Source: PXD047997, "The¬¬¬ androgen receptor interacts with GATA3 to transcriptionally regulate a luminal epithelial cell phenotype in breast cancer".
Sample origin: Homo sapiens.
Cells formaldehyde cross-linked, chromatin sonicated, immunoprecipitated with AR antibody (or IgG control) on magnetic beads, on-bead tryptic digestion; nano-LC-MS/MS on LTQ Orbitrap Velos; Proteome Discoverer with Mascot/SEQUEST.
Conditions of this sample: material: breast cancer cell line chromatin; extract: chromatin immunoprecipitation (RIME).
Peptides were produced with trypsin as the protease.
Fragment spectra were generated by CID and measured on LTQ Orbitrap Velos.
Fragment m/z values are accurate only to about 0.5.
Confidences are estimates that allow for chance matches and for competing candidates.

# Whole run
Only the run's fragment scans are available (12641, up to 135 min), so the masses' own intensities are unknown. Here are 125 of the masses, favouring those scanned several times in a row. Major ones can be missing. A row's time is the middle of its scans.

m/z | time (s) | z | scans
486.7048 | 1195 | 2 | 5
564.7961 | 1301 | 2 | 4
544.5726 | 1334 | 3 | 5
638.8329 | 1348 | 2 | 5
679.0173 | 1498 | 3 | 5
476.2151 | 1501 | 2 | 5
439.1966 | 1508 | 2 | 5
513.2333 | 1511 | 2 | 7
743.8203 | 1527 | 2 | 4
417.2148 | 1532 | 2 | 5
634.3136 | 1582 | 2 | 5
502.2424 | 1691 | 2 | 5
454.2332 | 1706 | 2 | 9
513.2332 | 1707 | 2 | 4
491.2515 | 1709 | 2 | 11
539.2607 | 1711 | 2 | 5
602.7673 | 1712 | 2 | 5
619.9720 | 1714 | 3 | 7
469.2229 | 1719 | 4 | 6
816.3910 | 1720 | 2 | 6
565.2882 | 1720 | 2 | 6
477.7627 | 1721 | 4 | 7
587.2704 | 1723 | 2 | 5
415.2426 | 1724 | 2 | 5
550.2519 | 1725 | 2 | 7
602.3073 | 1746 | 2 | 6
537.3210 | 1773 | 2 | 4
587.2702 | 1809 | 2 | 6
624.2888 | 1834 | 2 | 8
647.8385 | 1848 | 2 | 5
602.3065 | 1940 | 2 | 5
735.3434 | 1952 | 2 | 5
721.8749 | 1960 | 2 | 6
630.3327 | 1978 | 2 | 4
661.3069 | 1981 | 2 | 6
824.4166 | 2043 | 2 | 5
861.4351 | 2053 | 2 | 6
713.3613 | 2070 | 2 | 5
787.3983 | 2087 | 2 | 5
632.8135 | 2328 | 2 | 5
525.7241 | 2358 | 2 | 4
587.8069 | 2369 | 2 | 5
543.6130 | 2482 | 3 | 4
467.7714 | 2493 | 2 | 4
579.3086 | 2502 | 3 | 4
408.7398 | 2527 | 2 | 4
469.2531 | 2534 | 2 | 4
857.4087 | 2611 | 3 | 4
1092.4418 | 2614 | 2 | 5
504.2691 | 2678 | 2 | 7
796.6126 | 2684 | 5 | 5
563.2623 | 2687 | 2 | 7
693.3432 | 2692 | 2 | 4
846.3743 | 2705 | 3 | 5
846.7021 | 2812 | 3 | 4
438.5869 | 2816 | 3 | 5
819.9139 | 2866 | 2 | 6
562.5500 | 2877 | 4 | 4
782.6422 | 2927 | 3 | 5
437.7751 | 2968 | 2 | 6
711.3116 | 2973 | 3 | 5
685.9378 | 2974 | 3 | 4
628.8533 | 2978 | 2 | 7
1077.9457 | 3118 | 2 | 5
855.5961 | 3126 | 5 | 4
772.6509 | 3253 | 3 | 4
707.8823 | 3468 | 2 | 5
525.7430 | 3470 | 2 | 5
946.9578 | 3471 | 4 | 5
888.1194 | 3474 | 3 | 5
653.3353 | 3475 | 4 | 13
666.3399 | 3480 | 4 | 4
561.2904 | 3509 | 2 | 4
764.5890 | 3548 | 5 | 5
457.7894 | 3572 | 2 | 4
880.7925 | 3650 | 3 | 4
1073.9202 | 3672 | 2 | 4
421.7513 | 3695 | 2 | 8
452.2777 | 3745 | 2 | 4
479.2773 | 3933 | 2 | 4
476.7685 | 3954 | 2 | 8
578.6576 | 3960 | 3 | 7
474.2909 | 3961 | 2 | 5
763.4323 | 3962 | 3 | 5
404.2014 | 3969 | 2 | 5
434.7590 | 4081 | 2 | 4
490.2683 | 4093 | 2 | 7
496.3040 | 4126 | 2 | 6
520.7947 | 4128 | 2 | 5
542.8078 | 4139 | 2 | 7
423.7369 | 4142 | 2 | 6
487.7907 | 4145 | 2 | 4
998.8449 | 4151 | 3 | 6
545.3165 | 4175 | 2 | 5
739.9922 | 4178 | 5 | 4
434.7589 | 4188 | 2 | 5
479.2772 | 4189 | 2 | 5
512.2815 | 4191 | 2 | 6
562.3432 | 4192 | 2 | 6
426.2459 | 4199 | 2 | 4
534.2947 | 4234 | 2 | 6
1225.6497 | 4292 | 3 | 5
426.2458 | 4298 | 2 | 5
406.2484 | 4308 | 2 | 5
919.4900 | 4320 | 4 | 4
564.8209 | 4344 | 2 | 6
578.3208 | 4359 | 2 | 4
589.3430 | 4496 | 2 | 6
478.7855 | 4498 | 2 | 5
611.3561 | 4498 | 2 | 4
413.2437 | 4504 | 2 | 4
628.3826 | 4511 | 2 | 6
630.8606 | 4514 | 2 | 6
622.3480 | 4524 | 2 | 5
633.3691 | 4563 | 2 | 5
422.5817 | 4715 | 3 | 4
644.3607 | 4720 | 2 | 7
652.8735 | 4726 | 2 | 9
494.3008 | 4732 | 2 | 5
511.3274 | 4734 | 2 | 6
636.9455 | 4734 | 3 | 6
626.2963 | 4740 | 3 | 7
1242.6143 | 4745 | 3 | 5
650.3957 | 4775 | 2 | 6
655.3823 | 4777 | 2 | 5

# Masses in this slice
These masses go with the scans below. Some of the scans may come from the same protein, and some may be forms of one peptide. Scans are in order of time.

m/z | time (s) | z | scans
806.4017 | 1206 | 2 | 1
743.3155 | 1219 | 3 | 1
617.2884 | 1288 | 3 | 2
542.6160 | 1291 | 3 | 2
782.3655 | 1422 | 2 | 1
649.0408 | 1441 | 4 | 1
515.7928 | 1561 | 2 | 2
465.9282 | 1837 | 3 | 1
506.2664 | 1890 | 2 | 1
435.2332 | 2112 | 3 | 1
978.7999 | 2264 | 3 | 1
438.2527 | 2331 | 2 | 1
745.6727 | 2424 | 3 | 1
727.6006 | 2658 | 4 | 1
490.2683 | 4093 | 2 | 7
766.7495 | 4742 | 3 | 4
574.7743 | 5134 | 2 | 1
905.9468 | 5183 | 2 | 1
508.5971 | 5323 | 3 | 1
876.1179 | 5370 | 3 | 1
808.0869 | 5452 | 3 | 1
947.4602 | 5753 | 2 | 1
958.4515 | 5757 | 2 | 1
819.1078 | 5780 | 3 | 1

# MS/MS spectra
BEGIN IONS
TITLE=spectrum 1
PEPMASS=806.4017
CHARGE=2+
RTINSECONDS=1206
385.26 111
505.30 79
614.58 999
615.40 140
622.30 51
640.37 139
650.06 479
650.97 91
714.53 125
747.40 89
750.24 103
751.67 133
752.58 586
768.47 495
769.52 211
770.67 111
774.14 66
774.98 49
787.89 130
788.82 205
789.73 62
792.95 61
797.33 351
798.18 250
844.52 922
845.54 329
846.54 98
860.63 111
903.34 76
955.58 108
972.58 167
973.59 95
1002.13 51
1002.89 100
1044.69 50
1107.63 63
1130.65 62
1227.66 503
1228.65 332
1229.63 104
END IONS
Match: LAEAPSAQPNQTQEK
Probability: 99%
Fragment assignments: [(505.30, "y4+"), (747.40, "y6+"), (844.52, "y7+"), (972.58, "y8+"), (1130.65, "y10+"), (1227.66, "y11+"), (614.58, "y11++"), (650.06, "y12++"), (714.53, "y13++"), (385.26, "b4+"), (640.37, "b7+"), (768.47, "b8+"), (1107.63, "b11+"), (955.58, "y8-NH3+"), (622.30, "b7-H2O+"), (797.33, "prec-H2O++"), (769.52, "b8+ 13C"), (845.54, "y7+ 13C"), (973.59, "y8+ 13C"), (1228.65, "y11+ 13C")]

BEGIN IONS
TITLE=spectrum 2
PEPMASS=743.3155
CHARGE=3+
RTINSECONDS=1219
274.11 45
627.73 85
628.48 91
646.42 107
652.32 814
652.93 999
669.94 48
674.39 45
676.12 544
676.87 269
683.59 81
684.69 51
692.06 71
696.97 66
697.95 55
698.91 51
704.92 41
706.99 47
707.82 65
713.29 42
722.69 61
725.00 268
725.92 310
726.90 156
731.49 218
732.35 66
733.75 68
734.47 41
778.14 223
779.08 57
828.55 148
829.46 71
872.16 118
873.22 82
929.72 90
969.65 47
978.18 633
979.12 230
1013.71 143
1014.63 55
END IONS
Match: SDAPDSTGDQPGLHQDNSSN[Deamidated]GK
Probability: 65%
Not ruled out: SDAPDSTGDQPGLHQDN[Deamidated]SSNGK (15%); other (20%)
Fragment assignments under the best match: [(627.73, "y12++"), (692.06, "y13++"), (778.14, "y15++"), (828.55, "y16++"), (872.16, "y17++"), (929.72, "y18++"), (978.18, "y19++"), (652.32, "y19+++"), (1013.71, "y20++"), (676.12, "y20+++"), (274.11, "b3+"), (674.39, "b7+"), (731.49, "b8+"), (713.29, "b8-H2O+"), (732.35, "b8+ 13C")]

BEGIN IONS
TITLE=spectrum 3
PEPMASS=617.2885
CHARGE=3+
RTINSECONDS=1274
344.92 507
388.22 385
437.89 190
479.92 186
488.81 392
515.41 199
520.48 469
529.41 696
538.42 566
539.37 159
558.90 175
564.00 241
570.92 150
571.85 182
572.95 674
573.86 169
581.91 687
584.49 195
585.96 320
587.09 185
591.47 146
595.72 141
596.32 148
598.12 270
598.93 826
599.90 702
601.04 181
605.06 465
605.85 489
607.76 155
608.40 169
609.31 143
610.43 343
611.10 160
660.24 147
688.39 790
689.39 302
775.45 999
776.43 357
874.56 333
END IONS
Match: ERESSAN[Deamidated]NSVSPSESLR
Probability: 60%
Not ruled out: ERESSANN[Deamidated]SVSPSESLR (25%); other (15%)
Fragment assignments under the best match: [(591.47, "y5+"), (688.39, "y6+"), (344.92, "y6++"), (874.56, "y8+"), (437.89, "y8++"), (595.72, "y11++"), (660.24, "b6+"), (488.81, "b9++"), (581.91, "b11++"), (479.92, "b9-H2O++"), (388.22, "b7++ or y7++"), (538.42, "y10++ or b10++"), (775.45, "y7+ or b7+"), (689.39, "y6+ 13C")]

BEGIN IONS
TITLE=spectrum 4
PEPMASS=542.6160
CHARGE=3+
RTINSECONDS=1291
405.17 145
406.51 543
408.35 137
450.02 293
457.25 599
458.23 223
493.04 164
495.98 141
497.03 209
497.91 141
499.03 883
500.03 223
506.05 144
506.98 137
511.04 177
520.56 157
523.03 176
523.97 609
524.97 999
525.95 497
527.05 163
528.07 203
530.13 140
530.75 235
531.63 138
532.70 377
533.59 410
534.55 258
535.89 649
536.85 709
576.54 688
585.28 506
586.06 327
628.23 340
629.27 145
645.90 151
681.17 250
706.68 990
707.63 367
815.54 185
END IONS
Match: RNSSSPVSPASVPGQR
Probability: 90%
Fragment assignments: [(457.25, "y4+"), (406.51, "y8++"), (450.02, "y9++"), (815.54, "b8+"), (408.35, "b8++"), (535.89, "b11++"), (585.28, "b12++"), (536.85, "prec-H2O+++"), (458.23, "y4+ 13C")]

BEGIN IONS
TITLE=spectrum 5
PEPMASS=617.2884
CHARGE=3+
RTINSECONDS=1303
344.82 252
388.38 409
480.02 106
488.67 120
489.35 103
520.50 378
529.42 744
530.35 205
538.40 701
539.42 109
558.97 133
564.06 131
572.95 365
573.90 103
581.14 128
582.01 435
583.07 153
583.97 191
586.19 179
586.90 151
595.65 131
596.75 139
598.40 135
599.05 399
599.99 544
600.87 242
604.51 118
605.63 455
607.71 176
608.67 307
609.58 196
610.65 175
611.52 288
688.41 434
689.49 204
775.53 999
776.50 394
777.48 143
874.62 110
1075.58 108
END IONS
Match: ERESSAN[Deamidated]NSVSPSESLR
Probability: 20%
Not ruled out: ERESSANN[Deamidated]SVSPSESLR (15%); other (65%)
Fragment assignments under the best match: [(688.41, "y6+"), (344.82, "y6++"), (775.53, "y7+"), (874.62, "y8+"), (488.67, "b9++"), (582.01, "b11++"), (586.90, "y11-H2O++"), (480.02, "b9-H2O++"), (572.95, "b11-H2O++"), (388.38, "b7++ or y7++"), (529.42, "b10-H2O++ or y10-H2O++"), (538.40, "y10++ or b10++"), (1075.58, "b10+ or y10+"), (611.52, "prec-H2O+++"), (689.49, "y6+ 13C"), (776.50, "y7+ 13C")]

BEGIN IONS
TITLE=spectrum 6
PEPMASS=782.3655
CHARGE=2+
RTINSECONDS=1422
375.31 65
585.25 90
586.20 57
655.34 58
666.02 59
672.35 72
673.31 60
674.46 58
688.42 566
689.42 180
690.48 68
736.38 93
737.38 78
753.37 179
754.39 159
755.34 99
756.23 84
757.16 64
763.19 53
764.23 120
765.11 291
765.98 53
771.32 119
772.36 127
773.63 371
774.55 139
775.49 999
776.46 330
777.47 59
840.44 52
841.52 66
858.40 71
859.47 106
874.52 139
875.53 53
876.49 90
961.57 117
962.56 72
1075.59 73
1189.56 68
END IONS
Match: ESSANNSVSPSESLR
Probability: 99%
Fragment assignments: [(375.31, "y3+"), (688.42, "y6+"), (775.49, "y7+"), (874.52, "y8+"), (961.57, "y9+"), (1075.59, "y10+"), (876.49, "b9+"), (585.25, "b6-H2O+"), (672.35, "b7-H2O+"), (771.32, "b8-H2O+"), (772.36, "b8-NH3+"), (858.40, "b9-H2O+"), (859.47, "b9-NH3+"), (773.63, "prec-H2O++"), (689.42, "y6+ 13C"), (776.46, "y7+ 13C"), (875.53, "y8+ 13C"), (962.56, "y9+ 13C")]

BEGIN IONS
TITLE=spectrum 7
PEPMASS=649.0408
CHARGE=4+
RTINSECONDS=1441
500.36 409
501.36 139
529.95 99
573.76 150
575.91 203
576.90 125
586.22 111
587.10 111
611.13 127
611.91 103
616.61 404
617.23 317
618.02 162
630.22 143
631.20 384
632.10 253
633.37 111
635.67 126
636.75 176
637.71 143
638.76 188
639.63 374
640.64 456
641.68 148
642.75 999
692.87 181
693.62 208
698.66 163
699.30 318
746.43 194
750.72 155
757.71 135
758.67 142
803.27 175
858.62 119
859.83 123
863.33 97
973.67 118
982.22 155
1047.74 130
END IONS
Match: GKDRNENEVESTSSANEDMPVER
Probability: 90%
Fragment assignments: [(500.36, "y4+"), (631.20, "y5+"), (746.43, "y6+"), (630.22, "b11++"), (803.27, "b15++"), (859.83, "b16++"), (982.22, "b18++"), (1047.74, "b19++"), (501.36, "y4+ 13C")]

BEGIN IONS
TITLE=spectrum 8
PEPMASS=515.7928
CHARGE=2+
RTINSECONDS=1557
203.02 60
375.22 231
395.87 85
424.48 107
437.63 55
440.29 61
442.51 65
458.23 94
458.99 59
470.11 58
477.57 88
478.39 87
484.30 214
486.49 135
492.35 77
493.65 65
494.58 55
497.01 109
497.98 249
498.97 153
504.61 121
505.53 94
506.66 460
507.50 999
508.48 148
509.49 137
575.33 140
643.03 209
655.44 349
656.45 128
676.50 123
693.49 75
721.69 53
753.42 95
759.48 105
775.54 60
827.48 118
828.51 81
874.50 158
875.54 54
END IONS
Match: RWLAESLR
Probability: 75%
Not ruled out: other (25%)
Fragment assignments: [(375.22, "y3+"), (575.33, "y5+"), (874.50, "y7+"), (437.63, "y7++"), (506.66, "prec-H2O++"), (875.54, "y7+ 13C")]

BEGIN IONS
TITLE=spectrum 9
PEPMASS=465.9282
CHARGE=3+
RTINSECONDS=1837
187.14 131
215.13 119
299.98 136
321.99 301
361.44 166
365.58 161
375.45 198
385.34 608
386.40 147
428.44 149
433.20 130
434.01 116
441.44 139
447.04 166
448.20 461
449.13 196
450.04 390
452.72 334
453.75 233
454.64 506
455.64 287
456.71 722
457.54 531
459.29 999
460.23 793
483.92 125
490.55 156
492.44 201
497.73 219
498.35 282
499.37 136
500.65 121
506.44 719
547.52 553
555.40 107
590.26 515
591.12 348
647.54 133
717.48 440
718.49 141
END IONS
Match: GREVVENNLPLR
Probability: 90%
Fragment assignments: [(385.34, "y3+"), (498.35, "y4+"), (428.44, "y7++"), (447.04, "y11+++"), (450.04, "b8++"), (506.44, "b9++"), (386.40, "y3+ 13C")]

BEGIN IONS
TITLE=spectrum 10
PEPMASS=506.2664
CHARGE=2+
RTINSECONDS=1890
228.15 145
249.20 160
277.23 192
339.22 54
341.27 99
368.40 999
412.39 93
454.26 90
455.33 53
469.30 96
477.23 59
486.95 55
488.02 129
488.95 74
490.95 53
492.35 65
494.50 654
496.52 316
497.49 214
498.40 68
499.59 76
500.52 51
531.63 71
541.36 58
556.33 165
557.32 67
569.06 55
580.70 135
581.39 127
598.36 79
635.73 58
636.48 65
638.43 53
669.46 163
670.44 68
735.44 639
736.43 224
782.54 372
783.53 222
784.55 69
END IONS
Match: LYPGSVYGR
Probability: 75%
Not ruled out: other (25%)
Fragment assignments: [(494.50, "y4+"), (581.39, "y5+"), (638.43, "y6+"), (735.44, "y7+"), (368.40, "y7++"), (277.23, "b2+"), (477.23, "y4-NH3+"), (249.20, "a2+"), (736.43, "y7+ 13C")]

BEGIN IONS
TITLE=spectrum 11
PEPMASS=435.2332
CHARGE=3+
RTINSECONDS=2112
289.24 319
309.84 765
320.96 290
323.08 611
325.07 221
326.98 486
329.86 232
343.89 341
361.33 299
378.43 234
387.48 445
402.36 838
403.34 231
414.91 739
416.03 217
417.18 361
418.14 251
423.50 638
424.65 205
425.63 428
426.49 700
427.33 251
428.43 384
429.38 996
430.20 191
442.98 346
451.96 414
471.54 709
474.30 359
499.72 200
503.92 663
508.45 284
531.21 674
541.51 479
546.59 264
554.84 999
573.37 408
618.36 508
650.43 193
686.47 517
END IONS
Match: ELTDAESRALAK
Probability: 95%
Fragment assignments: [(402.36, "y4+"), (323.08, "y6++"), (423.50, "y8++"), (531.21, "y10++"), (451.96, "b8++"), (320.96, "y9+++ or b6-H2O++"), (429.38, "prec-H2O+++"), (403.34, "y4+ 13C")]

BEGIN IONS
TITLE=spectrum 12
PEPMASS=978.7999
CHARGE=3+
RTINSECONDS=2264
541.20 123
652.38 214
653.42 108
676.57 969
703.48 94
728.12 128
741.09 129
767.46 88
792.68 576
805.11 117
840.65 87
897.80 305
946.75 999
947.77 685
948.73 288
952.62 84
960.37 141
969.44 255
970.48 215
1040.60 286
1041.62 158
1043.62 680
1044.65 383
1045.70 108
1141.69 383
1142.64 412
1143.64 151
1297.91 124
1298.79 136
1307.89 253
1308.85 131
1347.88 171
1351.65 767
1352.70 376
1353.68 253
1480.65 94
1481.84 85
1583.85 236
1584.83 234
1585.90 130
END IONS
Match: IQVSSEKEAAPDAGAEPITADSDPAYSSK
Probability: 90%
Fragment assignments: [(652.38, "y6+"), (767.46, "y7+"), (969.44, "y9+"), (1040.60, "y10+"), (1141.69, "y11+"), (1351.65, "y13+"), (676.57, "y13++"), (1480.65, "y14+"), (741.09, "y14++"), (805.11, "y16++"), (840.65, "y17++"), (946.75, "y19++"), (1297.91, "y26++"), (1043.62, "b10+"), (728.12, "b15++"), (1583.85, "b16+"), (792.68, "b16++"), (1307.89, "b26++"), (897.80, "b18++ or y18++"), (1298.79, "b26-H2O++ or a13+"), (653.42, "y6+ 13C"), (1041.62, "y10+ 13C"), (1044.65, "b10+ 13C"), (1352.70, "y13+ 13C"), (1481.84, "y14+ 13C"), (1584.83, "b16+ 13C")]

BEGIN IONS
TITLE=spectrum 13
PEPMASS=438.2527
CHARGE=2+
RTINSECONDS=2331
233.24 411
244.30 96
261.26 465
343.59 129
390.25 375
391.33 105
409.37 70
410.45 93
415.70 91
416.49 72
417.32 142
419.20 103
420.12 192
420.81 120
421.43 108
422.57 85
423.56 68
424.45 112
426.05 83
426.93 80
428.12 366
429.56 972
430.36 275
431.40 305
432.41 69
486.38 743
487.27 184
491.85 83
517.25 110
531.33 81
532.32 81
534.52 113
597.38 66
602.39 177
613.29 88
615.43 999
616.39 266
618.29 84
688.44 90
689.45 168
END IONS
Match: FLEPKNK
Probability: 90%
Fragment assignments: [(486.38, "y4+"), (615.43, "y5+"), (390.25, "b3+"), (233.24, "a2+"), (261.26, "y2+ or b2+"), (429.56, "prec-H2O++"), (391.33, "b3+ 13C"), (616.39, "y5+ 13C")]

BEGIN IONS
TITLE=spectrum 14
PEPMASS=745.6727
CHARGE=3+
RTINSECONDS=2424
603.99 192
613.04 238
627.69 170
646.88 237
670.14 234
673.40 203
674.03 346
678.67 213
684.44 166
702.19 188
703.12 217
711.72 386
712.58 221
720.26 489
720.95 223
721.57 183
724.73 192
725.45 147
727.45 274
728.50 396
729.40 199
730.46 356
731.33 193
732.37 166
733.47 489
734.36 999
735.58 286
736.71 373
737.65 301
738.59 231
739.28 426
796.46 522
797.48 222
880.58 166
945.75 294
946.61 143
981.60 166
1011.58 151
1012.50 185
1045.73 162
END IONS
Match: LHISPSNMTN[Deamidated]QNTPEYMEK
Probability: 25%
Not ruled out: LHISPSNMTNQN[Deamidated]TPEYMEK (15%); LHISPSNMTNQ[Deamidated]NTPEYMEK (10%); other (50%)
Fragment assignments under the best match: [(796.46, "y6+"), (1011.58, "y8+"), (627.69, "y10++"), (678.67, "y11++"), (880.58, "b8+"), (981.60, "b9+"), (613.04, "b11++"), (720.26, "b13++"), (797.48, "y6+ 13C")]

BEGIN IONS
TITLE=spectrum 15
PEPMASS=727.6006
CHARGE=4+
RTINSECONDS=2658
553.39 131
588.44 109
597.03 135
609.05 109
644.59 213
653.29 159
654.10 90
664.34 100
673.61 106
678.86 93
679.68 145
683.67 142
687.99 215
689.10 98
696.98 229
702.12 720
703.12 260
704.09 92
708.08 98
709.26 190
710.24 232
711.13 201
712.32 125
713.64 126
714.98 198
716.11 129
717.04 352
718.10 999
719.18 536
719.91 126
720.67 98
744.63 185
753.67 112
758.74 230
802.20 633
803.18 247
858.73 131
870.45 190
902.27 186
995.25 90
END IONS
Match: WNTHGHVSDASISLGESVSDMAPTRPR
Probability: 90%
Fragment assignments: [(702.12, "y13++"), (802.20, "y15++"), (858.73, "y16++"), (995.25, "y19++"), (553.39, "b10++"), (597.03, "b11++"), (653.29, "b12++"), (696.98, "b13++"), (753.67, "b14++")]

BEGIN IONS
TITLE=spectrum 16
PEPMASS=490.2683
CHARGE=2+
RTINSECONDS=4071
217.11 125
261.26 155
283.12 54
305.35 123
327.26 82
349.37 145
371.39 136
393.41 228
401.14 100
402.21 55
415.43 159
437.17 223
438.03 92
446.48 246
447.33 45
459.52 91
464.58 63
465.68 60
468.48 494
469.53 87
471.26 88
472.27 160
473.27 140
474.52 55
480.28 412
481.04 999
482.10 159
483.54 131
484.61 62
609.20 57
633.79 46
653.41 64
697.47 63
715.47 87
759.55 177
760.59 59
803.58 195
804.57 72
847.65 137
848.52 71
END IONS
Match: no confident match

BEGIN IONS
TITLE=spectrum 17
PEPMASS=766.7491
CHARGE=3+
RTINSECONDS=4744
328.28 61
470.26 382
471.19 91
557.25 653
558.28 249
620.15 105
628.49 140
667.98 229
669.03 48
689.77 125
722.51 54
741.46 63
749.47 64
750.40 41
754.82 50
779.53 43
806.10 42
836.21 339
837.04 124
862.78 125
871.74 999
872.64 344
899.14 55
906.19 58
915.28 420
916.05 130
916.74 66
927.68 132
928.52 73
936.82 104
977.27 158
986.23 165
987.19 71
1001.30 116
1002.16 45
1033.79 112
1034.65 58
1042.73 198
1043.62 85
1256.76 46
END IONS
Match: TLIVGGEASTLTIWDLASPTPR
Probability: 90%
Fragment assignments: [(470.26, "y4+"), (557.25, "y5+"), (628.49, "y6+"), (936.82, "y18++"), (986.23, "y19++"), (328.28, "b3+"), (836.21, "b16++"), (871.74, "b17++"), (915.28, "b18++"), (806.10, "y15-H2O++"), (899.14, "y17-H2O++"), (927.68, "y18-H2O++"), (977.27, "y19-H2O++"), (1033.79, "y20-H2O++"), (862.78, "b17-H2O++"), (906.19, "b18-H2O++"), (620.15, "b13-H2O++ or y11-H2O++"), (471.19, "y4+ 13C"), (558.28, "y5+ 13C")]

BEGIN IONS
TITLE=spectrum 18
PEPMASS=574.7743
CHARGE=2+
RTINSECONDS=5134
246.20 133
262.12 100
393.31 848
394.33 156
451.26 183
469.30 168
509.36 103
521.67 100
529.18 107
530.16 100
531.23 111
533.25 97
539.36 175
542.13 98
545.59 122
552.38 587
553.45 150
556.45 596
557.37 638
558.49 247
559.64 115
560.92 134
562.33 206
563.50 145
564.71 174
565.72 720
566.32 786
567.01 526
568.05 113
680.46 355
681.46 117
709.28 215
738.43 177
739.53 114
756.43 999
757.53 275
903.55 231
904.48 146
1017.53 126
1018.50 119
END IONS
Match: AFSYTWFNL
Probability: 99%
Fragment assignments: [(246.20, "y2+"), (393.31, "y3+"), (680.46, "y5+"), (469.30, "b4+"), (756.43, "b6+"), (903.55, "b7+"), (1017.53, "b8+"), (562.33, "y4-NH3+"), (451.26, "b4-H2O+"), (552.38, "b5-H2O+"), (738.43, "b6-H2O+"), (565.72, "prec-H2O++"), (394.33, "y3+ 13C"), (553.45, "b5-H2O+ 13C"), (681.46, "y5+ 13C"), (757.53, "b6+ 13C"), (904.48, "b7+ 13C")]

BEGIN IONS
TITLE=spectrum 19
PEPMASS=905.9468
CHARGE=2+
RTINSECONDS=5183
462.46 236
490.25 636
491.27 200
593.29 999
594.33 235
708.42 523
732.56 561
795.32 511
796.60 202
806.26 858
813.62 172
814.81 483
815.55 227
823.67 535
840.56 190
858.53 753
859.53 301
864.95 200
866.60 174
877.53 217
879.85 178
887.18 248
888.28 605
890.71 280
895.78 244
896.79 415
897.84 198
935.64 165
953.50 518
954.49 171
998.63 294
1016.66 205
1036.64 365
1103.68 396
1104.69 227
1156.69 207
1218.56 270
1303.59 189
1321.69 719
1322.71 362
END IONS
Match: [Gln->pyro-Glu]-QAPPLPTGLSASDPGTATF
Probability: 90%
Fragment assignments: [(593.29, "y6+"), (708.42, "y7+"), (795.32, "y8+"), (866.60, "y9+"), (953.50, "y10+"), (1321.69, "y14+"), (490.25, "b5+"), (858.53, "b9+"), (1016.66, "b11+"), (1103.68, "b12+"), (1218.56, "b13+"), (1303.59, "y14-H2O+"), (840.56, "b9-H2O+"), (998.63, "b11-H2O+"), (462.46, "a5+"), (896.79, "prec-H2O++"), (491.27, "b5+ 13C"), (594.33, "y6+ 13C"), (859.53, "b9+ 13C"), (954.49, "y10+ 13C"), (1104.69, "b12+ 13C"), (1322.71, "y14+ 13C")]

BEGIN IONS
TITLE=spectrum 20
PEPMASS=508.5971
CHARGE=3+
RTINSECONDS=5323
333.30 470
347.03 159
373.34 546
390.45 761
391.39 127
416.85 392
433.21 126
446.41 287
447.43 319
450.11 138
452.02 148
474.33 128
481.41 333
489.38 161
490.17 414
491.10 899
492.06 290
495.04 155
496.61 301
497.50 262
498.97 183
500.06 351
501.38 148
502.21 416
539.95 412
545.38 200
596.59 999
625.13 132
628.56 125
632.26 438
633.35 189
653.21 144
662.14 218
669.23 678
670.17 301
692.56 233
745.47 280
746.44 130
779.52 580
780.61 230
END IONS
Match: SNLMDAISFVLGEK
Probability: 99%
Fragment assignments: [(333.30, "y3+"), (446.41, "y4+"), (545.38, "y5+"), (692.56, "y6+"), (347.03, "y6++"), (779.52, "y7+"), (390.45, "y7++"), (662.14, "y12++"), (745.47, "b7+"), (373.34, "b7++"), (416.85, "b8++"), (596.59, "b11++"), (625.13, "b12++"), (481.41, "b9-H2O++"), (539.95, "y10++ or b10++"), (746.44, "b7+ 13C"), (780.61, "y7+ 13C")]

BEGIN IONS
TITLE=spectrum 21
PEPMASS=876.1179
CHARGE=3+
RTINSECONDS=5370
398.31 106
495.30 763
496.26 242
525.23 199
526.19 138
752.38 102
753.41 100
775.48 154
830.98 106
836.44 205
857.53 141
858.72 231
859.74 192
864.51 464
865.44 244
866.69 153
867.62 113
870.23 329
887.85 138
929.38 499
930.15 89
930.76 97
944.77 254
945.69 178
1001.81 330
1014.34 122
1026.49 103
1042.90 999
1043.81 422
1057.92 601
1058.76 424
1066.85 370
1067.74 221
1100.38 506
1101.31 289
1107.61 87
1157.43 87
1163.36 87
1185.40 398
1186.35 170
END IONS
Match: QEGLDGGLPEEVLFGNLDLLPPPGK, carrying a sodium ion in place of a proton (+21.982 Da) at an undetermined site
Probability: 40%
Not ruled out: other (60%)
Fragment assignments: [(398.31, "y4+"), (495.30, "y5+"), (836.44, "y8+"), (929.38, "y17++"), (1014.34, "y19++"), (1042.90, "y20++"), (1100.38, "y21++"), (1185.40, "y23++"), (1066.85, "b20++"), (525.23, "b5-H2O+"), (752.38, "b8-H2O+"), (870.23, "prec-H2O+++"), (496.26, "y5+ 13C")]

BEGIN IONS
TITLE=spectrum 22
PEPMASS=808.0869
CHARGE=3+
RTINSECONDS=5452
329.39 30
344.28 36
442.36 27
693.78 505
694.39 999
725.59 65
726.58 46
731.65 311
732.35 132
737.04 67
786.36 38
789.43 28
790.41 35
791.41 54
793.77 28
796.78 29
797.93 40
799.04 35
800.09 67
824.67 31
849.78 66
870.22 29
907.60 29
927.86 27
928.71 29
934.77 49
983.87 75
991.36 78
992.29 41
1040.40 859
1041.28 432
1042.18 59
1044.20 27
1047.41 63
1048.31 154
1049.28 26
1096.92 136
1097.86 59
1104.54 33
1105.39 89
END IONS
Match: VMIPQDEYPEINFVGLLIGPR, carrying a sodium ion in place of a proton (+21.982 Da) at an undetermined site
Probability: 40%
Not ruled out: other (60%)
Fragment assignments: [(329.39, "y3+"), (442.36, "y4+"), (725.59, "y7+"), (824.67, "y8+"), (870.22, "y15++"), (1040.40, "y18++"), (1096.92, "y19++"), (344.28, "b3+"), (800.09, "b13++")]

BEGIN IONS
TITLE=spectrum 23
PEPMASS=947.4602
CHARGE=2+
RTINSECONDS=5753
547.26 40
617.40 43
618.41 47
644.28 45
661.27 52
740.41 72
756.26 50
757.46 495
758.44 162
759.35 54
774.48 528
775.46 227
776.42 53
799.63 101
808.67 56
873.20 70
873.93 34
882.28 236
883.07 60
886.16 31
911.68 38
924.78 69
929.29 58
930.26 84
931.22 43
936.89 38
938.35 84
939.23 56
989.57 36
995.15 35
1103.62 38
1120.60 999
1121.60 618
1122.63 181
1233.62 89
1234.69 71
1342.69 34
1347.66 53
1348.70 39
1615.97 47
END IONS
Match: DGNFLNIPQQSQSWFL
Probability: 90%
Fragment assignments: [(1120.60, "y9+"), (1233.62, "y10+"), (1347.66, "y11+"), (547.26, "b5+"), (661.27, "b6+"), (774.48, "b7+"), (1342.69, "b12+"), (1103.62, "y9-NH3+"), (644.28, "b6-NH3+"), (756.26, "b7-H2O+"), (757.46, "b7-NH3+"), (938.35, "prec-H2O++"), (758.44, "b7-NH3+ 13C"), (775.46, "b7+ 13C"), (1121.60, "y9+ 13C"), (1234.69, "y10+ 13C"), (1348.70, "y11+ 13C")]

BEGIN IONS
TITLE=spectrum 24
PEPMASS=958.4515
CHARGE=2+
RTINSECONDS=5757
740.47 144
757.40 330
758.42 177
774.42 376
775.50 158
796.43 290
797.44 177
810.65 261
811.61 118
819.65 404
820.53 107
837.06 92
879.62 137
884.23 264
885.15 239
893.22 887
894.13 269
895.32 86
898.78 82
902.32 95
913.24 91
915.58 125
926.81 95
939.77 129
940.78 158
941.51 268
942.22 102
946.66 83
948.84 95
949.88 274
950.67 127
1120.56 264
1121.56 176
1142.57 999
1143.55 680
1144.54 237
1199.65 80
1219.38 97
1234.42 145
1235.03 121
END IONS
Match: none found

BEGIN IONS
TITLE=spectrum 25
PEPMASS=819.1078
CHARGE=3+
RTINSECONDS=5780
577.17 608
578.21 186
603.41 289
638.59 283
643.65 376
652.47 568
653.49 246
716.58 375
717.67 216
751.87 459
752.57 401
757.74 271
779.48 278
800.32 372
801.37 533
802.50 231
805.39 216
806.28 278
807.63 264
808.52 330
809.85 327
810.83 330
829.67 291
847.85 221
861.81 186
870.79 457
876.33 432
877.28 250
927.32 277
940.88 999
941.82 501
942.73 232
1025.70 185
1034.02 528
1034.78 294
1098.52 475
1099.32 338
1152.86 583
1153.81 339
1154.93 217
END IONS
Match: no peptide assigned

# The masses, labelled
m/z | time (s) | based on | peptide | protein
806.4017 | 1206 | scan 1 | LAEAPSAQPNQTQEK | ZFHX3
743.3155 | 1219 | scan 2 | SDAPDSTGDQPGLHQDNSSN[Deamidated]GK (site uncertain) | TRIM24
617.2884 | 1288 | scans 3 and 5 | ERESSAN[Deamidated]NSVSPSESLR (site uncertain) | TLE3
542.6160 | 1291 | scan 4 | RNSSSPVSPASVPGQR | IRF2BPL
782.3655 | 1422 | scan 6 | ESSANNSVSPSESLR | TLE3
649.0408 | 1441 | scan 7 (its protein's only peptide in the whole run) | GKDRNENEVESTSSANEDMPVER | RXRA (rests on one peptide)
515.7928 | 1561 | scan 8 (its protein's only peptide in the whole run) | RWLAESLR (uncertain) | PNMA2, if the peptide is right (rests on one peptide)
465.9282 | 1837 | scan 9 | GREVVENNLPLR | BCL6
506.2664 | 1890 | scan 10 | LYPGSVYGR (uncertain) | SMC1A, if the peptide is right
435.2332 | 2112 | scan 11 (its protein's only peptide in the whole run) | ELTDAESRALAK | TFEB (rests on one peptide)
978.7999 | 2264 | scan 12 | IQVSSEKEAAPDAGAEPITADSDPAYSSK | CCAR2
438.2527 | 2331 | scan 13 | FLEPKNK | ZFHX3
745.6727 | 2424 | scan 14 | LHISPSNMTN[Deamidated]QNTPEYMEK (only a guess) | HDAC2, if the peptide is right
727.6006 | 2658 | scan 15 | WNTHGHVSDASISLGESVSDMAPTRPR | TUBGCP6
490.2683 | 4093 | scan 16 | likely an ethoxylated polymer, one of a series with steps of C2H4O | -
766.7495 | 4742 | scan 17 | TLIVGGEASTLTIWDLASPTPR | TLE3
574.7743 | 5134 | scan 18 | AFSYTWFNL | NFIX
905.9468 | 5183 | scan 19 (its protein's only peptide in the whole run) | [Gln->pyro-Glu]-QAPPLPTGLSASDPGTATF | NFIX (or a close relative) (rests on one peptide)
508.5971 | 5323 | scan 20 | SNLMDAISFVLGEK | SMC1A
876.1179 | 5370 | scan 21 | QEGLDGGLPEEVLFGNLDLLPPPGK, carrying a sodium ion in place of a proton (+21.982 Da) at an undetermined site (only a guess) | CCAR2, if the peptide is right
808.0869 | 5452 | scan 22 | VMIPQDEYPEINFVGLLIGPR and a sodium ion in place of a proton (+21.982 Da), position not fixed by the fragments (only a guess) | SF1, if the peptide is right
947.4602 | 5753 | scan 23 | DGNFLNIPQQSQSWFL | NFIX
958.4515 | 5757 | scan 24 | unlabelled | -
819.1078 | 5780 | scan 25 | unlabelled | -

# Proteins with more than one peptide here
- Scans 1 and 13: 2 peptides of Zinc finger homeobox protein 3 (ZFHX3, Q15911). These scans cover residues 339-345 and 2432-2446 of its 3703 residues.
- Scans 3, 6 and 17: 3 peptides of Transducin-like enhancer protein 3 (TLE3, Q04726). These scans cover residues 193-209 and 546-567 of its 772 residues. Scan 5 may belong here too.
- Scans 18 and 23: 2 peptides of Nuclear factor 1 X-type (NFIX, Q14938). These scans cover residues 25-33 and 487-502 of its 502 residues.